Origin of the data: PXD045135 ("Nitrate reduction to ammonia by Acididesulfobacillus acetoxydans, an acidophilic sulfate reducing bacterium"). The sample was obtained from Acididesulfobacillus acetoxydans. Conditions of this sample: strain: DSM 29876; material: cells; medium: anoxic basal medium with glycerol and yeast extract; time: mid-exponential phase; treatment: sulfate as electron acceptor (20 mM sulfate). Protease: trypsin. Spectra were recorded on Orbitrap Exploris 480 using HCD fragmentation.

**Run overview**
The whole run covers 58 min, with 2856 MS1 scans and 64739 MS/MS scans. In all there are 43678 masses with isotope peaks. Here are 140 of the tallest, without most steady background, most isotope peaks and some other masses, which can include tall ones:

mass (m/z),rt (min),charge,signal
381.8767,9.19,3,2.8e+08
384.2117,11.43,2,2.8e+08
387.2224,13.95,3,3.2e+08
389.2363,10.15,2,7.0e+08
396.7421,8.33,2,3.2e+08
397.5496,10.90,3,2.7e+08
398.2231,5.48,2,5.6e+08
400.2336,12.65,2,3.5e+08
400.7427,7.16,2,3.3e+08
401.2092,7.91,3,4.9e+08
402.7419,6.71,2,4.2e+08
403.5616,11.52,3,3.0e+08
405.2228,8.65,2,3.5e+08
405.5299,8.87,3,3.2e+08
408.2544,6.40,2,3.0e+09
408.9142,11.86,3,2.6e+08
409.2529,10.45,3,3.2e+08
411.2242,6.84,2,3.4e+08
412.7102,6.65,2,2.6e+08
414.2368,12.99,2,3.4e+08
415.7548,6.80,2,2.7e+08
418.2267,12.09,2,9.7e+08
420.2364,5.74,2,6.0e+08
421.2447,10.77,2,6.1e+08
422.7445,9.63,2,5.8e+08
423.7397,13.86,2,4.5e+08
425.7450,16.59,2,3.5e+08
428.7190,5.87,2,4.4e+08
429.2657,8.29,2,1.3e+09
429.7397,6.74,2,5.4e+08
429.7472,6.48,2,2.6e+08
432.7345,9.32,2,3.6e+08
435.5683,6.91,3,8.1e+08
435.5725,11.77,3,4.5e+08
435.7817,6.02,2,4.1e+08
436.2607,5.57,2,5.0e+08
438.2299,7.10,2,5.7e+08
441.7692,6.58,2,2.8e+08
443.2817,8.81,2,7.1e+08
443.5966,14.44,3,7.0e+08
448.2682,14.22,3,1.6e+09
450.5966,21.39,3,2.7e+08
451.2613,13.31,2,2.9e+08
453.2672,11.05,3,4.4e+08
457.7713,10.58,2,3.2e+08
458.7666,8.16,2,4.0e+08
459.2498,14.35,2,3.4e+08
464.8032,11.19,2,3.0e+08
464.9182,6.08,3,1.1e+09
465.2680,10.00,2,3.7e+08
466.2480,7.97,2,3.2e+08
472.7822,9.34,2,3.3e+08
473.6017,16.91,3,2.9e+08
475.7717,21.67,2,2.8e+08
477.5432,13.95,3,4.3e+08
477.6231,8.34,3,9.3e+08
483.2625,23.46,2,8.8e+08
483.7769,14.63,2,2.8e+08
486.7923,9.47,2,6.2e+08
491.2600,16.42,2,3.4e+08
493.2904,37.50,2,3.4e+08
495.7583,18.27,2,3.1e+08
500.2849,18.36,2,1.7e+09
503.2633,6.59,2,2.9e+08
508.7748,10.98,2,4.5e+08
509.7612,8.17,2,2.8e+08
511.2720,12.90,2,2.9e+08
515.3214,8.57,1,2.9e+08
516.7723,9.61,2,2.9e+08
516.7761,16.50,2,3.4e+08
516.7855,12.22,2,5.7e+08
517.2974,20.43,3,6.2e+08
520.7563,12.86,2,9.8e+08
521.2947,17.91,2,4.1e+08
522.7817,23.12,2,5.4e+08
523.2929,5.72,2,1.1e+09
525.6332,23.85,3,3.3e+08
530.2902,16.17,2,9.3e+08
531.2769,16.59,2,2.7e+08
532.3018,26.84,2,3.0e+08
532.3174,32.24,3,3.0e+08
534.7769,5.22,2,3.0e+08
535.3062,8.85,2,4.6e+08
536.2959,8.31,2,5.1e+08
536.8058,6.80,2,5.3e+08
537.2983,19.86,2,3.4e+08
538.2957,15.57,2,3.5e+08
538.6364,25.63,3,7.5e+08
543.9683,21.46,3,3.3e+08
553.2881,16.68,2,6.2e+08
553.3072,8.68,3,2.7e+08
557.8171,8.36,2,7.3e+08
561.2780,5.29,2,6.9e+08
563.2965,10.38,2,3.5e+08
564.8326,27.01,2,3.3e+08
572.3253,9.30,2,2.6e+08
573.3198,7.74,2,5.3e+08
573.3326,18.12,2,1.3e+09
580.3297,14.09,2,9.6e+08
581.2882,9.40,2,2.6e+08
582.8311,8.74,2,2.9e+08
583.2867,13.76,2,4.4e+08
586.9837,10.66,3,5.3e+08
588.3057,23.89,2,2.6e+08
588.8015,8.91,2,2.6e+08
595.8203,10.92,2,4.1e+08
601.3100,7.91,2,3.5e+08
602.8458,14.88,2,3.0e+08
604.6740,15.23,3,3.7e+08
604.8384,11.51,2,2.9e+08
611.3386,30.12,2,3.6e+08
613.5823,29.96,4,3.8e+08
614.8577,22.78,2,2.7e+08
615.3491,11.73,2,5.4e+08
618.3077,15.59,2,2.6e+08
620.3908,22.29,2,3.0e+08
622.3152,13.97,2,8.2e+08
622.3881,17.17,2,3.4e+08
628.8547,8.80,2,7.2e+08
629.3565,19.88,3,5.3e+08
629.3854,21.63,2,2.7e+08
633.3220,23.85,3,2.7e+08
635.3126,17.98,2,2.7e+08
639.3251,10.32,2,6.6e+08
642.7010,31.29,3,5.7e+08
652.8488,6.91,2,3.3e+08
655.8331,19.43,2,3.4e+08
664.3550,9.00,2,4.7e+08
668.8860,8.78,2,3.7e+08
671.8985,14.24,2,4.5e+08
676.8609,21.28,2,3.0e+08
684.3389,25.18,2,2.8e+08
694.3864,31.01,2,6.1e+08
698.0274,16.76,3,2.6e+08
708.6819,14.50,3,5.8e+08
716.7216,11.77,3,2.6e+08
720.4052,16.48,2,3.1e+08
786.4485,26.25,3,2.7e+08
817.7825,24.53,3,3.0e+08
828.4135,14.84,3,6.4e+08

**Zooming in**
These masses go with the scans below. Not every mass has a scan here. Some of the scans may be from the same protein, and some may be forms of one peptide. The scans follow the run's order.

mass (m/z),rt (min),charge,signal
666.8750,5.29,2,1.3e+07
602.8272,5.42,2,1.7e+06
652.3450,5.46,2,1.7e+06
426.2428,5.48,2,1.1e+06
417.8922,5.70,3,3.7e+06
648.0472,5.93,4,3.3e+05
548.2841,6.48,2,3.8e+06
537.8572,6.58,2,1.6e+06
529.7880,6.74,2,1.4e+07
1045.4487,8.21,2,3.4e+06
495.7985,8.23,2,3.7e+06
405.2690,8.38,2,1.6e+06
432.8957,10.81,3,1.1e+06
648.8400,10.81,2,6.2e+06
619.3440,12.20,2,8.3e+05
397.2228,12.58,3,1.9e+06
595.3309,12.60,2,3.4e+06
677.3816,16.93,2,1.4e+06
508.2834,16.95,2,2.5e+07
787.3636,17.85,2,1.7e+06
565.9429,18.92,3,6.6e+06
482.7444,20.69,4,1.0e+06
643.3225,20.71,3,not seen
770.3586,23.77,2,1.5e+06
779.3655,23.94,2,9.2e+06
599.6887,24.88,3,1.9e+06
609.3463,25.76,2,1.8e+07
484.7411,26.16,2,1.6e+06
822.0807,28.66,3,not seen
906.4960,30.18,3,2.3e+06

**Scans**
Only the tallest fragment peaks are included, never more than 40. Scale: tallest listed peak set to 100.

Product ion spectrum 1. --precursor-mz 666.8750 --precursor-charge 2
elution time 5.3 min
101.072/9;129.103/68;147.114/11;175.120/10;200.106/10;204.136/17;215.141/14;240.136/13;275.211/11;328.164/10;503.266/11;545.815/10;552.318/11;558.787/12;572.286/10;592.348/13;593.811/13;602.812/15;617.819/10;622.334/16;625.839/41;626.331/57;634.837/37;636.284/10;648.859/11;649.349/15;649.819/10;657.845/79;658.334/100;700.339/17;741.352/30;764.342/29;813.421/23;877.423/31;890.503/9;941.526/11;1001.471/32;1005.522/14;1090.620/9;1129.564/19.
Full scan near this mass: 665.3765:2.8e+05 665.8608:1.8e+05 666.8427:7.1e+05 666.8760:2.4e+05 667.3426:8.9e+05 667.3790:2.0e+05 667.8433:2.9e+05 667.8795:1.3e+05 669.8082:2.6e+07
What each peak is: 129.10 (y1-H2O), 147.11 (y1), 215.14 (a2), 275.21 (y2), 545.82 (y9 2+), 890.50 (y7), 1090.62 (y9)
Interpretation: EITVEKDKDKK
Reliability: 0.90

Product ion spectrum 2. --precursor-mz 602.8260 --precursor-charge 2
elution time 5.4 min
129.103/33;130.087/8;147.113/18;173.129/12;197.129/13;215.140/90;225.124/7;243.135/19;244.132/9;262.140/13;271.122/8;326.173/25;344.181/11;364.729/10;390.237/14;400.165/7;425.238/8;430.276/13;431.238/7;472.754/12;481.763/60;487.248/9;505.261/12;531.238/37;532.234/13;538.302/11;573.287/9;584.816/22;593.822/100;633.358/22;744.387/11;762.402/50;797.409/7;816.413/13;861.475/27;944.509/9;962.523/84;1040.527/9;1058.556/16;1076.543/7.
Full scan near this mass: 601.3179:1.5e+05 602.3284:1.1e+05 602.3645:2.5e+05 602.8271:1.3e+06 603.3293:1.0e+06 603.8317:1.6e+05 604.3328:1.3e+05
Relative to scan 1, the neutral mass is about 128.10 Da lighter. Shared peaks include that scan's y1. Shifted by that mass, divided by the ion's charge: that scan's y7 to 762.40 (y6 here), y9 to 962.52 (y8 here), y9 2+ to 481.76 (y8 2+ here).
What each peak is: 129.10 (y1-H2O), 130.09 (y1-NH3), 147.11 (y1), 215.14 (a2), 225.12 (b2-H2O), 243.14 (b2), 244.13 (y2-H2O), 262.14 (y2), 326.17 (b3-H2O), 344.18 (b3), 390.24 (y3), 425.24 (b4-H2O), 431.24 (y7 2+), 472.75 (y8-H2O 2+), 481.76 (y8 2+), 487.25 (y4-H2O), 505.26 (y4), 538.30 (y9 2+), 593.82 (p-H2O 2+), 633.36 (y5), 744.39 (y6-H2O), 762.40 (y6), 797.41 (b7-H2O), 861.48 (y7), 944.51 (y8-H2O), 962.52 (y8), 1040.53 (b9-H2O), 1058.56 (b9)
Interpretation: EITVEKDKDK
Reliability: 0.99

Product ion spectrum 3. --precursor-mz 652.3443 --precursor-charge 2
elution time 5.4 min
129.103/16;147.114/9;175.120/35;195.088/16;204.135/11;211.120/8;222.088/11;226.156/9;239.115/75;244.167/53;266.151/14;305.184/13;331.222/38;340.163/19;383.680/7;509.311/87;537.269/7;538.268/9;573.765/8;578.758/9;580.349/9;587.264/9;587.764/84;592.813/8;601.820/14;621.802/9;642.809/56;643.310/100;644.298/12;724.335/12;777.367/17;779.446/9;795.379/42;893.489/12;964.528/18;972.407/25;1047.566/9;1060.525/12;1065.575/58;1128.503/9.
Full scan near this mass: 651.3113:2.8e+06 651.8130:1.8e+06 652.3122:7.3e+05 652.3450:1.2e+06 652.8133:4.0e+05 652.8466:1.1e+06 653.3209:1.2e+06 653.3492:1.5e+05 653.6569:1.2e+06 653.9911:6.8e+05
What each peak is: 129.10 (y1-H2O), 147.11 (y1), 211.12 (a2), 226.16 (y2-H2O), 239.12 (b2), 244.17 (y2), 266.15 (int(APP)), 340.16 (b3), 509.31 (y5), 580.35 (y6), 592.81 (y12-H2O 2+), 601.82 (y12 2+), 724.34 (b7), 777.37 (b8-H2O), 779.45 (y8), 795.38 (b8), 893.49 (y9), 964.53 (y10), 1047.57 (y11-H2O), 1060.53 (b11), 1065.58 (y11)
Interpretation: THTANQAAPPAPK
Reliability: 0.99

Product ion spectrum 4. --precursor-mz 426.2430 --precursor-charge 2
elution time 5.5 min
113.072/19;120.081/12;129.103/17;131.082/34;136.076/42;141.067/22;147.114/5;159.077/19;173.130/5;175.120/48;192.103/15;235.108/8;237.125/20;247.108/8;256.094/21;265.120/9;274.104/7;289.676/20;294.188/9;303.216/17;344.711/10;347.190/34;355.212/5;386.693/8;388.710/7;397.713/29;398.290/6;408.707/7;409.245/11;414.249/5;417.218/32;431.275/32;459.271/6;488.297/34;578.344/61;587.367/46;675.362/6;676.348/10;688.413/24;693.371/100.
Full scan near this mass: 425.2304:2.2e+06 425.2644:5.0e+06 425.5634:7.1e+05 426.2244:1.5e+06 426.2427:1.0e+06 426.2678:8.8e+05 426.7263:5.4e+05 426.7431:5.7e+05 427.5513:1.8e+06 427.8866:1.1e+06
What each peak is: 129.10 (y1-H2O), 136.08 (immonium Y), 147.11 (y1), 237.13 (a2), 247.11 (b2-H2O), 265.12 (b2), 294.19 (y5 2+), 303.22 (y2), 344.71 (y6 2+), 414.25 (y3-NH3), 431.28 (y3), 488.30 (y4), 587.37 (y5), 688.41 (y6)
Interpretation: YTVGQRK
Reliability: 0.99

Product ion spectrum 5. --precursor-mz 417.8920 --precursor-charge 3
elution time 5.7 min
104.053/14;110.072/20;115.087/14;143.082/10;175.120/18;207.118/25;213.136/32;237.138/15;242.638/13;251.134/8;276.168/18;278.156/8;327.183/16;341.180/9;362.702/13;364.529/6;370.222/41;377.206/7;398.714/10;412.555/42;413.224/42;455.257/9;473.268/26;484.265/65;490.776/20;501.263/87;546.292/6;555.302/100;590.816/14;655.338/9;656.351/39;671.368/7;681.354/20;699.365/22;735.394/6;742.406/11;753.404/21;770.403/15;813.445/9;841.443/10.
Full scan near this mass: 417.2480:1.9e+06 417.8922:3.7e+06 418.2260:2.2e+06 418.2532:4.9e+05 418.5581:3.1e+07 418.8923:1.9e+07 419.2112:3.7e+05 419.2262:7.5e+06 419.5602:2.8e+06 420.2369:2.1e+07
What each peak is: 110.07 (immonium H), 115.09 (a2), 143.08 (b2), 175.12 (y1), 398.71 (y7 2+), 455.26 (y8 2+), 490.78 (y9 2+), 546.29 (y10-H2O 2+), 555.30 (y10 2+), 590.82 (y11 2+)
Interpretation: AAEALHEAGARR
Reliability: 0.99
Probably co-isolated: VRNMPTAAHTR, 3+, precursor 418.56. Ions: 276.17 (y2), 370.22 (b3), 484.27 (y4), 501.26 (b4), 656.35 (y6), 699.37 (b6), 753.40 (y7), 770.40 (b7), 841.44 (b8)

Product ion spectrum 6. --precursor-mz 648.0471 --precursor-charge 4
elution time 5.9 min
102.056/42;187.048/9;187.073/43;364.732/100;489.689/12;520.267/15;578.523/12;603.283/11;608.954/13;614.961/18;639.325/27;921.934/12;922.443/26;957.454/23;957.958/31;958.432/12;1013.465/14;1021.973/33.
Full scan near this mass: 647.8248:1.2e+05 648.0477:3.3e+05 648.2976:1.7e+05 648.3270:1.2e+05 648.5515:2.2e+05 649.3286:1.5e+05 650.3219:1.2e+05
What each peak is: 102.06 (a1), 187.07 (b2), 614.96 (b19 3+), 921.93 (b19 2+), 957.45 (b20 2+), 957.96 (b20 2+ 13C), 1013.47 (b21-NH3 2+), 1021.97 (b21 2+)
Interpretation: EGKGKNAPESGKAETDDGAAEPTSGEG
Reliability: 0.60

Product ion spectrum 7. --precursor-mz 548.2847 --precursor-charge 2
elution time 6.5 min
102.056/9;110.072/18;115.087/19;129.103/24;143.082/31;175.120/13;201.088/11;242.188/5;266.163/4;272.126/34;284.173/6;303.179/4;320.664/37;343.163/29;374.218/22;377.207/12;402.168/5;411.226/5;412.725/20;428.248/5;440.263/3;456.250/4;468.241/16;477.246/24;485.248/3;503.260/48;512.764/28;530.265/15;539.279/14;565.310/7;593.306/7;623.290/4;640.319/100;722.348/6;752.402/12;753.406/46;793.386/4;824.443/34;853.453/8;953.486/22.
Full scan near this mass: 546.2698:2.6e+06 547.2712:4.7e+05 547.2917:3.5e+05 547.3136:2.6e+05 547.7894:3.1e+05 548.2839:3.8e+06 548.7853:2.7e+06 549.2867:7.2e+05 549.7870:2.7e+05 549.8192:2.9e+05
Compared with scan 5, the neutral mass is about 156.10 Da lighter. Recurring here: scan 5's b2 and y1. Moved by the same mass, divided by the ion's charge: that scan's y7 2+ to 320.66 (y6 2+ here), y8 2+ to 377.21 (y7 2+ here), y9 2+ to 412.73 (y8 2+ here), y10 2+ to 477.25 (y9 2+ here), y11 2+ to 512.76 (y10 2+ here).
What each peak is: 102.06 (immonium E), 110.07 (immonium H), 115.09 (a2), 143.08 (b2), 175.12 (y1), 201.09 (int(AE)), 272.13 (b3), 303.18 (y3), 320.66 (y6 2+), 343.16 (b4), 374.22 (y4), 377.21 (y7 2+), 412.73 (y8 2+), 456.25 (b5), 468.24 (y9-H2O 2+), 477.25 (y9 2+), 485.25 (y5-H2O), 503.26 (y5), 512.76 (y10 2+), 539.28 (p-H2O 2+), 565.31 (a6), 593.31 (b6), 623.29 (y6-NH3), 640.32 (y6), 722.35 (b7), 753.41 (y7), 793.39 (b8), 824.44 (y8), 953.49 (y9)
Interpretation: AAEALHEAGAR
Reliability: 0.99

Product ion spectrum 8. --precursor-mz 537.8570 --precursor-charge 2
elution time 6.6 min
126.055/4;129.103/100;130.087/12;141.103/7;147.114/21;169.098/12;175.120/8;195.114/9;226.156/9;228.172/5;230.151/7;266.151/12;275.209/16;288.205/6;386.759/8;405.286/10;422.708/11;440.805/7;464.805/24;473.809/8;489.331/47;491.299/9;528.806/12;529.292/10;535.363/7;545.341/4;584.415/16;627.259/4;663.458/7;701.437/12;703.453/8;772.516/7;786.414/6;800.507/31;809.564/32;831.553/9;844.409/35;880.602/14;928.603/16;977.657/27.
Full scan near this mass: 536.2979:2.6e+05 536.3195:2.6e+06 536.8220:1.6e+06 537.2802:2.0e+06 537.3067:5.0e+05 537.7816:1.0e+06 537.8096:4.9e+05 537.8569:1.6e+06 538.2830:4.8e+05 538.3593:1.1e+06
What each peak is: 129.10 (y1-H2O), 130.09 (y1-NH3), 141.10 (int(PA-CO)), 147.11 (y1), 169.10 (int(PA)), 195.11 (b2), 226.16 (int(PK)), 228.17 (int(VK)), 266.15 (b3), 275.21 (y2), 405.29 (y7 2+), 440.81 (y8 2+), 464.81 (b9 2+), 489.33 (y9 2+), 491.30 (b5), 535.36 (int(PKPIV)), 584.42 (y5), 663.46 (int(PKPIVK)), 701.44 (b7), 772.52 (a8), 800.51 (b8), 809.56 (y7), 880.60 (y8), 928.60 (b9), 977.66 (y9)
Interpretation: PPAPKPIVKK
Reliability: 0.99

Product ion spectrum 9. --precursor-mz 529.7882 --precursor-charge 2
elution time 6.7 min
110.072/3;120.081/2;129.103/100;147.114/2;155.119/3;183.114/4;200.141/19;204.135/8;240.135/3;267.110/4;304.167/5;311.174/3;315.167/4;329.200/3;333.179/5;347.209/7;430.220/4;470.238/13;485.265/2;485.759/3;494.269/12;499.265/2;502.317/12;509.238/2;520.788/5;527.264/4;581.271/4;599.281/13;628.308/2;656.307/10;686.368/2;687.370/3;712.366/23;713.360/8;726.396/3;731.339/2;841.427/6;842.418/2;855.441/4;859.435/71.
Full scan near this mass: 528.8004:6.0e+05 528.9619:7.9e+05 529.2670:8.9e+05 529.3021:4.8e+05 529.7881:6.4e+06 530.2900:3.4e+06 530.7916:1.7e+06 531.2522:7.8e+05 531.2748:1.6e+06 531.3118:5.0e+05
What each peak is: 110.07 (immonium H), 120.08 (immonium F), 129.10 (y1-H2O), 147.11 (y1), 183.11 (b2-NH3), 200.14 (b2), 204.14 (y2), 267.11 (int(EH)), 315.17 (y3-H2O), 329.20 (b3-H2O), 333.18 (y3), 347.21 (b3), 430.22 (y7 2+), 470.24 (y4), 485.27 (y8-H2O 2+), 485.76 (y8-NH3 2+), 494.27 (y8 2+), 509.24 (int(LEHE)), 520.79 (p-H2O 2+), 527.26 (int(FLEH)), 581.27 (y5-H2O), 599.28 (y5), 712.37 (y6), 726.40 (b6), 841.43 (y7-H2O), 855.44 (b7), 859.44 (y7)
Interpretation: AKFLEHEGK
Reliability: 0.99

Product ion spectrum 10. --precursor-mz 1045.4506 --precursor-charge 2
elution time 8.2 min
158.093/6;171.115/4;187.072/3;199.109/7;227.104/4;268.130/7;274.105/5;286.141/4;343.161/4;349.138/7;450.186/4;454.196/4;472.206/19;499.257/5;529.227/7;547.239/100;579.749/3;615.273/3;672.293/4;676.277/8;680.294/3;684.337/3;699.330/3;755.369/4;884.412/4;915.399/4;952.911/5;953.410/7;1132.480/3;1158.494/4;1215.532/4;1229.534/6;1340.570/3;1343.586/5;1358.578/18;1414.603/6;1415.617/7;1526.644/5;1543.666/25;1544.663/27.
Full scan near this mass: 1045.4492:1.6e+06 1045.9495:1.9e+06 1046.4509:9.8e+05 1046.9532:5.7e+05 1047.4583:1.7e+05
What each peak is: 158.09 (a2), 171.12 (int(PT-CO)), 187.07 (y2-H2O), 199.11 (int(PT)), 227.10 (int(PE)), 268.13 (int(PTS-H2O)), 274.11 (int(ESG)), 286.14 (int(PTS)), 343.16 (int(PTSG)), 349.14 (y4), 450.19 (y5), 472.21 (int(PTSGE)), 499.26 (int(PESGK)), 529.23 (y6-H2O), 547.24 (y6), 672.29 (b14 2+), 676.28 (y7), 684.34 (b7), 755.37 (b8), 884.41 (b9), 952.91 (y20 2+), 953.41 (y20 2+ 13C), 1215.53 (b12), 1343.59 (b14), 1414.60 (b15), 1415.62 (b15 13C), 1526.64 (b16-NH3), 1543.67 (b16), 1544.66 (b16 13C)
Interpretation: NAPESGKAETDDGAAEPTSGEG
Reliability: 0.90

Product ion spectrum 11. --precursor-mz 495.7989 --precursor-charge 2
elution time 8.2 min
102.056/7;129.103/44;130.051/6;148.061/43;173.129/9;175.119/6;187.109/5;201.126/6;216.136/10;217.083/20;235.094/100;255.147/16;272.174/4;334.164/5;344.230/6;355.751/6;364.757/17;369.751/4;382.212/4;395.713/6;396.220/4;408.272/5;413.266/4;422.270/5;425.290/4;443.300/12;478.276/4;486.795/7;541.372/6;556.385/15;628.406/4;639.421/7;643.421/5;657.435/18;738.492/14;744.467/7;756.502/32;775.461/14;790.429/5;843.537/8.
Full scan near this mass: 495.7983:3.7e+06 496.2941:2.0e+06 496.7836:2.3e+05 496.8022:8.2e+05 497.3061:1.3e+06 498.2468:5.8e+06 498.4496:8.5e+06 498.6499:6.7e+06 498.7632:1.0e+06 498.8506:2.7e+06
What each peak is: 102.06 (immonium E), 130.05 (y1-H2O), 148.06 (y1), 173.13 (int(TV-CO)), 187.11 (int(VS)), 201.13 (int(TV)), 216.14 (b2), 217.08 (y2-H2O), 235.09 (y2), 334.16 (y3), 344.23 (b3), 369.75 (b7-H2O 2+), 413.27 (b8-H2O 2+), 422.27 (b8 2+), 425.29 (b4-H2O), 443.30 (b4), 486.80 (p-H2O 2+), 556.39 (b5), 639.42 (b6-H2O), 657.44 (b6), 738.49 (b7-H2O), 756.50 (b7), 775.46 (y7), 843.54 (b8)
Interpretation: SKKVLTVSE
Reliability: 0.99

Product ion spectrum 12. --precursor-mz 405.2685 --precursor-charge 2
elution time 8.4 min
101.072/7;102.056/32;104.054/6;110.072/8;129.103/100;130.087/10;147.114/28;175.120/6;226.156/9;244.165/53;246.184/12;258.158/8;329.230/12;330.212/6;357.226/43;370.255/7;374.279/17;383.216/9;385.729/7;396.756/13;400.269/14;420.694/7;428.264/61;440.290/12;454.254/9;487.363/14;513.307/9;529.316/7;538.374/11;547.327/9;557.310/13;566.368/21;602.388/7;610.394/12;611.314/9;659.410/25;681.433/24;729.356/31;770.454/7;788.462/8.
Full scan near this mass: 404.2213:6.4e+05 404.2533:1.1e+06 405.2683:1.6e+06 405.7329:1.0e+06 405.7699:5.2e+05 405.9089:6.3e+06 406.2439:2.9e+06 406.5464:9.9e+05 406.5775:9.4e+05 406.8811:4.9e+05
What each peak is: 129.10 (y1-H2O), 130.09 (y1-NH3), 147.11 (y1), 226.16 (y2-H2O), 244.17 (y2), 396.76 (p-NH3 2+), 440.29 (y4), 538.37 (a6), 566.37 (b6), 610.39 (y6), 681.43 (y7)
Interpretation: KAGIPVPK
Reliability: 0.99

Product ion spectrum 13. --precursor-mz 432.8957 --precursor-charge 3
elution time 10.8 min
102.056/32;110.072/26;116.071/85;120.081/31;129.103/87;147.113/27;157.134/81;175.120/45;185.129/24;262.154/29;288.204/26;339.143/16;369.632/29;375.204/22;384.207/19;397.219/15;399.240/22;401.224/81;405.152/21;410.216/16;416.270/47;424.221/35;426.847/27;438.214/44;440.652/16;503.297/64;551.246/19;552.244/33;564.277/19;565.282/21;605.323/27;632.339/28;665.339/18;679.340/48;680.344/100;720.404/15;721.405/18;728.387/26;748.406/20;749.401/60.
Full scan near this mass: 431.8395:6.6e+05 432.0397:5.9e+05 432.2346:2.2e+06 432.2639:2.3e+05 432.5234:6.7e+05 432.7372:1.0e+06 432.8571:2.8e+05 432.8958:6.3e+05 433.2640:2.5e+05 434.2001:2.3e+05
What each peak is: 102.06 (immonium E), 110.07 (immonium H), 175.12 (y1), 288.20 (y2), 339.14 (b4), 399.24 (y3-NH3), 410.22 (a5), 438.21 (b5), 503.30 (y4), 605.32 (y11 2+), 632.34 (y5), 665.34 (b7)
Interpretation: SGHGVLNESQIR
Reliability: 0.99

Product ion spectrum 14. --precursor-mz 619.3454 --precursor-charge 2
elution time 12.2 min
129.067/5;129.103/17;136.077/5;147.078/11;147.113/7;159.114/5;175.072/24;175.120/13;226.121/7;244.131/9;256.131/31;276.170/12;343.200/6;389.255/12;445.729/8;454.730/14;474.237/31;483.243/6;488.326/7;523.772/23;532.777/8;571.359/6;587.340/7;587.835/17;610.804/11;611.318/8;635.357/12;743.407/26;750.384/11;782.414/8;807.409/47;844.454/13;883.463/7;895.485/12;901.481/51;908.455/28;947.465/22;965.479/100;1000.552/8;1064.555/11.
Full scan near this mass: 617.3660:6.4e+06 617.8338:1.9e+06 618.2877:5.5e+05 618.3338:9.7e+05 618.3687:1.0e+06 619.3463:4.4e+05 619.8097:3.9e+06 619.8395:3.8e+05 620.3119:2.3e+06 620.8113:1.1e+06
What each peak is: 129.10 (y1-H2O), 136.08 (immonium Y), 147.11 (y1), 226.12 (b2-H2O), 244.13 (b2), 343.20 (b3), 782.41 (y8), 895.49 (y9)
Interpretation: DKVITSGGIYGK
Reliability: 0.90
Probably co-isolated: SSVGTGDM(+15.99)VLTR, 2+, precursor 619.81. Ions: 175.07 (b2), 175.12 (y1), 276.17 (y2), 389.26 (y3), 488.33 (y4), 635.36 (y5), 750.38 (y6), 807.41 (y7), 908.46 (y8), 965.48 (y9)

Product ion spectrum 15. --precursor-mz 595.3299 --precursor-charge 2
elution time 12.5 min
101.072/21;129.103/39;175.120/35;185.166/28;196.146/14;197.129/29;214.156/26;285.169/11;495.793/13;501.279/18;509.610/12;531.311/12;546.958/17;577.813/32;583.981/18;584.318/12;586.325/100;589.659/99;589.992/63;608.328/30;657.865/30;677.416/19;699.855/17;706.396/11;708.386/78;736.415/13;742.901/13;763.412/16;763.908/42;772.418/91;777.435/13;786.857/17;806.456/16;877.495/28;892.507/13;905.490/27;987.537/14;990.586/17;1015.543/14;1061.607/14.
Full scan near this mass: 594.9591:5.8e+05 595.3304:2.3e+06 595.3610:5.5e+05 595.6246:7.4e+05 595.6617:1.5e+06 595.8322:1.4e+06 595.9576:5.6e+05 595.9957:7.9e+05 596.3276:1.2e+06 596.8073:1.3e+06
What each peak is: 101.07 (a1), 175.12 (y1), 285.17 (b2), 586.33 (p-H2O 2+), 706.40 (y6), 777.44 (y7), 905.49 (y8), 1015.54 (b9)
Interpretation: QRQAMLSSLR
Reliability: 0.99
Probably co-isolated: KAIAEGKLFGR, 2+, precursor 595.36. Ions: 677.42 (y6), 806.46 (y7), 877.50 (y8), 990.59 (y9)

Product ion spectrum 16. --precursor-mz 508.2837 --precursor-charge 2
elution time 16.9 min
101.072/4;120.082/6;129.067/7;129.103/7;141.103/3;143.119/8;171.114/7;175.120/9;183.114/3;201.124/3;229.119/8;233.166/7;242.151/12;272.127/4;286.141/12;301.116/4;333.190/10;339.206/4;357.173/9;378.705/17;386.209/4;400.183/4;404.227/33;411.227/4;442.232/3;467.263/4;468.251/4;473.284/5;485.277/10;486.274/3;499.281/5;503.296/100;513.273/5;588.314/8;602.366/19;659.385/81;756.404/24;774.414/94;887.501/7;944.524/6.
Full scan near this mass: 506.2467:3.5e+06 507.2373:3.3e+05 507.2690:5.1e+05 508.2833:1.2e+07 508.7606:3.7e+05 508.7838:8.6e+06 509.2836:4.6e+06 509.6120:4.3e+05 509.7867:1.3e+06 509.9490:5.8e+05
What each peak is: 101.07 (a2), 129.07 (b2), 143.12 (int(GL-CO)), 171.11 (int(GL)), 175.12 (y1), 201.12 (int(LD-CO)), 229.12 (int(LD)), 242.15 (b3), 272.13 (int(DGV)), 286.14 (int(GLD)), 333.19 (y3), 378.71 (y8-H2O 2+), 404.23 (y4), 485.28 (a6), 486.27 (y5-NH3), 499.28 (p-H2O 2+), 503.30 (y5), 513.27 (b6), 602.37 (y6), 659.39 (y7), 756.40 (y8-H2O), 774.41 (y8), 887.50 (y9), 944.52 (y10)
Interpretation: AGLDGVVASAR
Reliability: 0.99

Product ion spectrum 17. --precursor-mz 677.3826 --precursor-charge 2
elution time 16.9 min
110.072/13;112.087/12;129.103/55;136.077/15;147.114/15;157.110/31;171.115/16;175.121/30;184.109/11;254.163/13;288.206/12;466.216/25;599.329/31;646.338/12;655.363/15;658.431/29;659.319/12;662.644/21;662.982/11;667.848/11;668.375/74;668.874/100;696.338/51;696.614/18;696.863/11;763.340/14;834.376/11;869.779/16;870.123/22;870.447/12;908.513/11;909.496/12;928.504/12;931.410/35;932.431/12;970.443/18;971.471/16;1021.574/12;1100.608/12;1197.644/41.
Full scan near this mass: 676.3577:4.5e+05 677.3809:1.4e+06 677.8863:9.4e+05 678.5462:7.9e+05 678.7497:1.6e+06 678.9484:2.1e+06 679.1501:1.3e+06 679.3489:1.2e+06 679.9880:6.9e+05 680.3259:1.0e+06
What each peak is: 112.09 (immonium R-NH3), 157.11 (y1-H2O), 175.12 (y1), 254.16 (b2), 599.33 (y11 2+), 658.43 (y6), 668.38 (p-H2O 2+), 668.87 (p-NH3 2+), 696.34 (b6), 1021.57 (b9), 1100.61 (y10), 1197.64 (y11)
Interpretation: RPPETDLVLTGR
Reliability: 0.90

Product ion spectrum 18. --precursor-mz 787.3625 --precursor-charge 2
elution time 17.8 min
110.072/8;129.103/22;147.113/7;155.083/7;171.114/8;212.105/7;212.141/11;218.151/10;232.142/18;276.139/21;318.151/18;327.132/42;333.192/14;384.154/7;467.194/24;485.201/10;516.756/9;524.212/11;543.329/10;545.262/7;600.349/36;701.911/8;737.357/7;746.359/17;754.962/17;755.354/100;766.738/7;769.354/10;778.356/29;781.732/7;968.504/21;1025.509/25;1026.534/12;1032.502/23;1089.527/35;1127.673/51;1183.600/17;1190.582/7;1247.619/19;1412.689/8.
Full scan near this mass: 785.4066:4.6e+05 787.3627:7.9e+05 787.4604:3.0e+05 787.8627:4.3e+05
What each peak is: 155.08 (b2), 212.11 (b3), 232.14 (y2), 327.13 (b4), 333.19 (y3), 384.15 (b5), 467.19 (b6-H2O), 485.20 (b6), 516.76 (y10 2+), 524.21 (b7-H2O), 543.33 (y5), 545.26 (y11 2+), 600.35 (y6), 778.36 (p-H2O 2+), 968.50 (y10-CH4SO), 1032.50 (y10), 1089.53 (y11), 1183.60 (y13-CH4SO), 1190.58 (y12)
Interpretation: PGGDGTGPM(+15.99)GMGPLTGR
Reliability: 0.75
Could also be: PGGDGTGPMGM(+15.99)GPLTGR (prob. 0.25)
Localization is not certain.

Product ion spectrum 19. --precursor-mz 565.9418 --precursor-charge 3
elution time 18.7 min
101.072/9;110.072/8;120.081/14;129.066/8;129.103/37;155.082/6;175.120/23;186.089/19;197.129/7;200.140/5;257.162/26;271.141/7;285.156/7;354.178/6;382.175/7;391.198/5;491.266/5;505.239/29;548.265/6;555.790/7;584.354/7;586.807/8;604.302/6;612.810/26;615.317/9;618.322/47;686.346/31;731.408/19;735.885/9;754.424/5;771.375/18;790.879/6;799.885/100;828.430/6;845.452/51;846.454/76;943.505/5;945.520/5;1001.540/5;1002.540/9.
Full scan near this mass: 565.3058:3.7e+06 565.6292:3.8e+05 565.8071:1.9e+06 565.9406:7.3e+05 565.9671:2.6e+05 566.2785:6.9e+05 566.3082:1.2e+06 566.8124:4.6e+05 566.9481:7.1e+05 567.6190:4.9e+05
What each peak is: 155.08 (b2), 175.12 (y1), 586.81 (y11 2+), 615.32 (y12 2+), 771.38 (y16 2+), 790.88 (y17-H2O 2+), 799.89 (y17 2+)
Interpretation: PGGDGT(-18.01)GPMGMGPLTGRR
Reliability: 0.20
Could also be: PGGD(-18.01)GTGPMGMGPLTGRR (prob. 0.15)
Localization is not certain.

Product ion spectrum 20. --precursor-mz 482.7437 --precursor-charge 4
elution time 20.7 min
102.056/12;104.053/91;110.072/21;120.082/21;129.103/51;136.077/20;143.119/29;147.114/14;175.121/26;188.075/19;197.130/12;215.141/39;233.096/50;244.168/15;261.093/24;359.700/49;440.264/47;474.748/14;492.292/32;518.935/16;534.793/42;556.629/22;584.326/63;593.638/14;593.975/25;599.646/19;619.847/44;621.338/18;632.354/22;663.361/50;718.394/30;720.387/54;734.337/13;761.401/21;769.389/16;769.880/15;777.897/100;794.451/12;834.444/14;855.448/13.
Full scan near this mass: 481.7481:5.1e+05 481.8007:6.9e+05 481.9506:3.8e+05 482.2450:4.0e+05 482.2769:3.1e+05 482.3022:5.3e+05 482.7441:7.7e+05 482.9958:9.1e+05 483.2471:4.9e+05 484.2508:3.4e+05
What each peak is: 102.06 (immonium E), 104.05 (immonium M), 110.07 (immonium H), 120.08 (immonium F), 175.12 (y1), 233.10 (a2), 261.09 (b2), 359.70 (y6 2+), 492.29 (y4), 518.94 (y14 3+), 534.79 (y9 2+), 556.63 (y15 3+), 584.33 (y10 2+), 599.65 (y16 3+), 619.85 (y11 2+), 621.34 (y5), 663.36 (y12 2+), 718.39 (y6), 720.39 (y13 2+), 769.39 (y14-NH3 2+), 777.90 (y14 2+), 834.44 (y15 2+), 855.45 (y7)
Interpretation: MEIDNSAVGRHPEFGIR
Reliability: 0.99

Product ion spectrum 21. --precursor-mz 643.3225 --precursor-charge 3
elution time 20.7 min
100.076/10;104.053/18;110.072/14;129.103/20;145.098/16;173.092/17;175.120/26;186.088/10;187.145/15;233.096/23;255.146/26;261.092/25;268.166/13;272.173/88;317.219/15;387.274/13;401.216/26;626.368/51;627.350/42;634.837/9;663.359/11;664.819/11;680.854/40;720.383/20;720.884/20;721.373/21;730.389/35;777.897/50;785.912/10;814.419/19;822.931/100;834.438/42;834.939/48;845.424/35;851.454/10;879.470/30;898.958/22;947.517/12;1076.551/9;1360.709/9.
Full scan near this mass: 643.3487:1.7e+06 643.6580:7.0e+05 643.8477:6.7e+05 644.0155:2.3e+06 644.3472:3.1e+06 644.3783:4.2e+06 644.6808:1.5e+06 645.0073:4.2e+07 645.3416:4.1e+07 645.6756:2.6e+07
Same neutral mass as scan 20, at another charge and at about the same time. The peaks in common include that scan's b2, y1, y12 2+, y13 2+, y14 2+ and y15 2+.
What each peak is: 104.05 (immonium M), 110.07 (immonium H), 175.12 (y1), 233.10 (a2), 261.09 (b2), 663.36 (y12 2+), 720.38 (y13 2+), 720.88 (y13 2+ 13C), 777.90 (y14 2+), 834.44 (y15 2+), 834.94 (y15 2+ 13C), 898.96 (y16 2+)
Interpretation: MEIDNSAVGRHPEFGIR
Reliability: 0.90
Probably co-isolated: ATIGQVGNLEHENIHLGK, 3+, precursor 644.01. Ions: 173.09 (b2), 317.22 (y3), 627.35 (b7), 947.52 (y8), 1076.55 (y9), 1360.71 (y12)

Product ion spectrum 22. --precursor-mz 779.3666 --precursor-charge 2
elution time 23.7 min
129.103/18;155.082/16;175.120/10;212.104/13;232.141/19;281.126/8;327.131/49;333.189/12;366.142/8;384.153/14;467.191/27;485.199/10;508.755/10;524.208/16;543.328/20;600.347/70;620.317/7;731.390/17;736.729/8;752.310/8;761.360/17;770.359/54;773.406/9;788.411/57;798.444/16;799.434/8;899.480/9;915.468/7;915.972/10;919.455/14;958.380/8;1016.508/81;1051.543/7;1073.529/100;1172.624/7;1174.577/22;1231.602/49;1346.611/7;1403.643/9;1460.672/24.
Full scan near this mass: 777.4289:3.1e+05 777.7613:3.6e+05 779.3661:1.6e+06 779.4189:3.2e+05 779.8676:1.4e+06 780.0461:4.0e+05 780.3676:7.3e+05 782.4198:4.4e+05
What each peak is: 155.08 (b2), 175.12 (y1), 212.10 (b3), 232.14 (y2), 327.13 (b4), 333.19 (y3), 366.14 (b5-H2O), 384.15 (b5), 467.19 (b6-H2O), 485.20 (b6), 508.76 (y10 2+), 524.21 (b7-H2O), 543.33 (y5), 600.35 (y6), 731.39 (y7), 752.31 (b9-H2O), 770.36 (p-H2O 2+), 788.41 (y8), 919.46 (y9), 958.38 (b11), 1016.51 (y10), 1073.53 (y11), 1174.58 (y12), 1231.60 (y13), 1346.61 (y14), 1403.64 (y15), 1460.67 (y16)
Interpretation: PGGDGTGPMGMGPLTGR
Reliability: 0.99

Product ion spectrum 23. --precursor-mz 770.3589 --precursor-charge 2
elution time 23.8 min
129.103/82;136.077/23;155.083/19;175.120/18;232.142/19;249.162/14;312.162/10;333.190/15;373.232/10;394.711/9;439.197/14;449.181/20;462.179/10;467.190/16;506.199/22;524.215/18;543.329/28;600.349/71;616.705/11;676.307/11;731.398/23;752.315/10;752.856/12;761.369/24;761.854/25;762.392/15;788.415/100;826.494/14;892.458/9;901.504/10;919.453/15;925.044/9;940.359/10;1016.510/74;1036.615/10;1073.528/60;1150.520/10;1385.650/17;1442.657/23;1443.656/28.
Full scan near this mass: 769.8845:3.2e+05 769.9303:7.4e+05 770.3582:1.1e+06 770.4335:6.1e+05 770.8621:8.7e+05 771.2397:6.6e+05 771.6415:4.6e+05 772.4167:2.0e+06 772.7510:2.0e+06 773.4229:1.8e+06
What each peak is: 155.08 (b2), 175.12 (y1), 232.14 (y2), 333.19 (y3), 394.71 (y8 2+), 439.20 (a6), 449.18 (b6-H2O), 467.19 (b6), 506.20 (b7-H2O), 524.22 (b7), 543.33 (y5), 600.35 (y6), 731.40 (y7), 752.32 (b9), 761.85 (p-NH3 2+), 788.42 (y8), 919.45 (y9), 940.36 (b11), 1016.51 (y10), 1073.53 (y11), 1385.65 (y15), 1442.66 (y16), 1443.66 (y16 13C)
Interpretation: PGGDGT(-18.01)GPMGMGPLTGR
Reliability: 0.45
Could also be: PGGD(-18.01)GTGPMGMGPLTGR (prob. 0.40)
Localization is not certain.

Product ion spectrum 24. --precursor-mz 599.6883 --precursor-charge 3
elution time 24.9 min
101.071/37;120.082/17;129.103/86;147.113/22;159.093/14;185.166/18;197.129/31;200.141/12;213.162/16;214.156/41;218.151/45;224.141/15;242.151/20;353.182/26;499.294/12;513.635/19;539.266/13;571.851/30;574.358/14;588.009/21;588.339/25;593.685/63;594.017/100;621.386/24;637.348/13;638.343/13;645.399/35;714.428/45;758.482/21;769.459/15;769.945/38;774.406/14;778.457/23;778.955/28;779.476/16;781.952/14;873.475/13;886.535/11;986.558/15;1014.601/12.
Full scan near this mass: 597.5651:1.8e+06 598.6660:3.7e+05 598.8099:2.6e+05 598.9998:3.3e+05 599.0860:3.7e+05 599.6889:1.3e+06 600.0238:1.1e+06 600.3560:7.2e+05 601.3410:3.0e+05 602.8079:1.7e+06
What each peak is: 101.07 (a1), 129.10 (y1-H2O), 147.11 (y1), 159.09 (immonium W), 200.14 (y2-H2O), 214.16 (a2), 218.15 (y2), 224.14 (b2-H2O), 242.15 (b2), 353.18 (b3-NH3), 499.29 (y9-NH3 2+), 539.27 (b4-NH3), 571.85 (y10 2+), 574.36 (y5), 593.69 (p-H2O 3+), 594.02 (p-NH3 3+), 621.39 (y11 2+), 637.35 (b5-H2O), 645.40 (y6), 714.43 (y12 2+), 758.48 (y7), 769.95 (y13-NH3 2+), 778.46 (y13 2+), 778.96 (y13 2+ 13C), 886.54 (y8), 1014.60 (y9)
Interpretation: QLQWVKQQLAKVEAK
Reliability: 0.99

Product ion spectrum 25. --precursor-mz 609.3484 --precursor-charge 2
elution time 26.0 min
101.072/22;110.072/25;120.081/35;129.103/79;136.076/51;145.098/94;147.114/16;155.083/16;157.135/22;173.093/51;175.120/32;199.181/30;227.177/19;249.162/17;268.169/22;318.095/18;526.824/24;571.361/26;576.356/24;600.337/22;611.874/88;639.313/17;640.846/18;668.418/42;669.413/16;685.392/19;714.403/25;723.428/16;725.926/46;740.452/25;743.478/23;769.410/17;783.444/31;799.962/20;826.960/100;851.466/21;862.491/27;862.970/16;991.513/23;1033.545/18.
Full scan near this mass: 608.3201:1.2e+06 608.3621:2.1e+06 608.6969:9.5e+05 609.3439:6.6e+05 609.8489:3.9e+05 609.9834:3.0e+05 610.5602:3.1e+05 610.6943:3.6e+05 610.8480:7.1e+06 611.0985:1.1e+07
What each peak is: 129.10 (y1-H2O), 136.08 (immonium Y), 147.11 (y1), 155.08 (b2), 268.17 (b3), 639.31 (y6), 851.47 (y8)
Interpretation: PGLVLVYTGNGK
Reliability: 0.80

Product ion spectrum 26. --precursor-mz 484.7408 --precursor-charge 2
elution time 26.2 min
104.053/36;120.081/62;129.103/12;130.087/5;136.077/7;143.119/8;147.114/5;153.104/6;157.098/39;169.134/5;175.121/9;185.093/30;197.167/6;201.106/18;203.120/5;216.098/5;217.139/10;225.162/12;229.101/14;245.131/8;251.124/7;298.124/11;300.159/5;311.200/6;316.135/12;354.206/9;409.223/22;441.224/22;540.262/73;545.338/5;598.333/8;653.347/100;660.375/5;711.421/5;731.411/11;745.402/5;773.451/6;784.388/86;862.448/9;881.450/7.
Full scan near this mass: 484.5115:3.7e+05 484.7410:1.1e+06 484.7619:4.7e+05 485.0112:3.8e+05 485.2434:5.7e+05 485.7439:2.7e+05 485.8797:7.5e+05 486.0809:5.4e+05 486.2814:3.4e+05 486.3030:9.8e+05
What each peak is: 104.05 (immonium M), 120.08 (immonium F), 157.10 (a2), 175.12 (y1), 185.09 (b2), 201.11 (int(PM-CO)), 217.14 (int(ML-CO)), 229.10 (int(PM)), 245.13 (int(ML)), 298.12 (b3-H2O), 316.14 (b3), 409.22 (y3), 441.22 (y7 2+), 540.26 (y4), 653.35 (y5), 784.39 (y6), 881.45 (y7)
Interpretation: SPMLMFSR
Reliability: 0.99
Probably co-isolated: FGVRPSTISQMADRLEK, 4+, precursor 484.51. Ions: 147.11 (y1), 660.38 (y5), 731.41 (y6), 745.40 (b7), 862.45 (y7)

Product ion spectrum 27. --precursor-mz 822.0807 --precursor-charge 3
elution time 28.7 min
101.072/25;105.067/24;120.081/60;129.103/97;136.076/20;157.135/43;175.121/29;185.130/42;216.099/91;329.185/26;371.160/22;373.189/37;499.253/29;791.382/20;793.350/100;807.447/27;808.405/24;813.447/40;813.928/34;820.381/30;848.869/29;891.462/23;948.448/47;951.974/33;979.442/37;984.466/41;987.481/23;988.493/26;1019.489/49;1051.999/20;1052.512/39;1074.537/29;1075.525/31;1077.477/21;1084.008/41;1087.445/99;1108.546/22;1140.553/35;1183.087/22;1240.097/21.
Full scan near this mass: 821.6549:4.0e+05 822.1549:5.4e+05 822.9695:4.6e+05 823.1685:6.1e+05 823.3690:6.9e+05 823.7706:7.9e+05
What each peak is: 101.07 (immonium Q), 136.08 (immonium Y), 157.14 (a2), 175.12 (y1), 185.13 (b2), 948.45 (y15 2+), 987.48 (y17-CH4SO 2+), 1019.49 (y17 2+), 1084.01 (y18 2+), 1108.55 (y19-CH4SO 2+), 1140.55 (y19 2+)
Interpretation: AIIEAADTVTM(+15.99)MEEIRHAYQR
Reliability: 0.45
Could also be: AIIEAADTVTMM(+15.99)EEIRHAYQR (prob. 0.45)
Localization is not certain.

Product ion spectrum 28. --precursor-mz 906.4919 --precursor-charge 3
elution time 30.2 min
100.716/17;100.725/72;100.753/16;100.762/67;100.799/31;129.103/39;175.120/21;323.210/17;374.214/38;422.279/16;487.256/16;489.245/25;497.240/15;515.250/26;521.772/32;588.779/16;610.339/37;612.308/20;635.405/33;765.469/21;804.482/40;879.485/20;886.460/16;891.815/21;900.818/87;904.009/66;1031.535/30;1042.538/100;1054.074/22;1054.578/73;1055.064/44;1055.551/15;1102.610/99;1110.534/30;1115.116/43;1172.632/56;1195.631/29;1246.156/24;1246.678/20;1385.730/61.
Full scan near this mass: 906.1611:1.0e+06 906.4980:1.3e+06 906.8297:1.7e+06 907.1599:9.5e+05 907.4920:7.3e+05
What each peak is: none made
Interpretation: unknown

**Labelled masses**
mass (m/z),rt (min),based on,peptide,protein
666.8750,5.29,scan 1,EITVEKDKDKK,"Preprotein translocase, YajC subunit (A0A8S0WP49)"
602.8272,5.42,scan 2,EITVEKDKDK,"Preprotein translocase, YajC subunit (A0A8S0WP49)"
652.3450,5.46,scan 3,THTANQAAPPAPK,Quinonprotein alcohol dehydrogenase-like superfamily (A0A8S0XXM2)
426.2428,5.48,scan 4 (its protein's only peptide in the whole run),YTVGQRK,mnmA (rests on one peptide)
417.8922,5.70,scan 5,AAEALHEAGARR,pyrF
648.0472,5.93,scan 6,EGKGKNAPESGKAETDDGAAEPTSGEG (uncertain),"Preprotein translocase, YajC subunit (A0A8S0WP49), if the peptide is right"
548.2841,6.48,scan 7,AAEALHEAGAR,pyrF
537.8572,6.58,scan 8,PPAPKPIVKK,Quinonprotein alcohol dehydrogenase-like superfamily (A0A8S0XXM2)
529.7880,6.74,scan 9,AKFLEHEGK,Succinate-CoA ligase (ADP-forming) (A0A8S0X6C8)
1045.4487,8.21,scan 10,NAPESGKAETDDGAAEPTSGEG,"Preprotein translocase, YajC subunit (A0A8S0WP49)"
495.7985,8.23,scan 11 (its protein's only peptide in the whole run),SKKVLTVSE,rpmF (rests on one peptide)
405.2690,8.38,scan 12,KAGIPVPK,Succinate-CoA ligase (ADP-forming) (A0A8S0X6C8)
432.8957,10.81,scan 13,SGHGVLNESQIR,RmlC-like jelly roll fold (A0A8S0X5S4)
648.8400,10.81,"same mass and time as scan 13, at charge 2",SGHGVLNESQIR,RmlC-like jelly roll fold (A0A8S0X5S4)
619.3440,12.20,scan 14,DKVITSGGIYGK,"Preprotein translocase, YajC subunit (A0A8S0WP49)"
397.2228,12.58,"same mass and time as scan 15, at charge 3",QRQAMLSSLR,"Preprotein translocase, YajC subunit (A0A8S0WP49)"
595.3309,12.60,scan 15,QRQAMLSSLR,"Preprotein translocase, YajC subunit (A0A8S0WP49)"
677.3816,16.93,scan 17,RPPETDLVLTGR,"Cob(I)yrinic acid a,c-diamide adenosyltransferase (A0A8S0XBI1)"
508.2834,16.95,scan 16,AGLDGVVASAR,pyrF
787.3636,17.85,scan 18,PGGDGTGPM(+15.99)GMGPLTGR (site uncertain),DUF5320 domain-containing protein (A0A8S0W841)
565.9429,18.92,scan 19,PGGDGT(-18.01)GPMGMGPLTGRR (only a guess),"DUF5320 domain-containing protein (A0A8S0W841), if the peptide is right"
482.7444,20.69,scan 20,MEIDNSAVGRHPEFGIR,Succinate-CoA ligase (ADP-forming) (A0A8S0X6C8)
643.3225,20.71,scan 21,MEIDNSAVGRHPEFGIR,Succinate-CoA ligase (ADP-forming) (A0A8S0X6C8)
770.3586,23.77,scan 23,PGGDGT(-18.01)GPMGMGPLTGR (site uncertain),DUF5320 domain-containing protein (A0A8S0W841)
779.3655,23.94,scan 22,PGGDGTGPMGMGPLTGR,DUF5320 domain-containing protein (A0A8S0W841)
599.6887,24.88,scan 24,QLQWVKQQLAKVEAK,DUF5320 domain-containing protein (A0A8S0W841)
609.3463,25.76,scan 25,PGLVLVYTGNGK (uncertain),"Cob(I)yrinic acid a,c-diamide adenosyltransferase (A0A8S0XBI1), if the peptide is right"
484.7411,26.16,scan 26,SPMLMFSR,Succinate-CoA ligase (ADP-forming) (A0A8S0X6C8)
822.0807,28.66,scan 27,AIIEAADTVTM(+15.99)MEEIRHAYQR (site uncertain),"Cob(I)yrinic acid a,c-diamide adenosyltransferase (A0A8S0XBI1)"
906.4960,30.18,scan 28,unlabelled,-

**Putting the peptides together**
- Scans 1, 2, 10, 14 and 15: 5 peptides of Preprotein translocase, YajC subunit (DEACI_2351, A0A8S0WP49). These scans cover residues 34-43, 46-57, 90-100 and 113-134 of its 134 residues. Scan 6 may belong here too.
- Scans 3 and 8: 2 peptides of Quinonprotein alcohol dehydrogenase-like superfamily (DEACI_2537, A0A8S0XXM2). These scans cover residues 188-205 of its 450 residues.
- Scans 5, 7 and 16: 3 peptides of Orotidine 5'-phosphate decarboxylase (pyrF, A0A8S0VYB1). These scans cover residues 105-116 and 160-170 of its 241 residues.
- Scans 9, 12, 20, 21 and 26: 4 peptides of Succinate-CoA ligase (ADP-forming) (DEACI_2821, A0A8S0X6C8). These scans cover residues 2-10, 15-22, 115-122 and 208-224 of its 425 residues.
- Scans 17 and 27: 2 peptides of Cob(I)yrinic acid a,c-diamide adenosyltransferase (DEACI_1920, A0A8S0XBI1). These scans cover residues 126-137 and 142-162 of its 172 residues. Scan 25 may belong here too.
- Scans 18, 22, 23 and 24: 2 peptides of DUF5320 domain-containing protein (DEACI_2116, A0A8S0W841). These scans cover residues 2-18 and 91-105 of its 107 residues. Scan 19 may belong here too.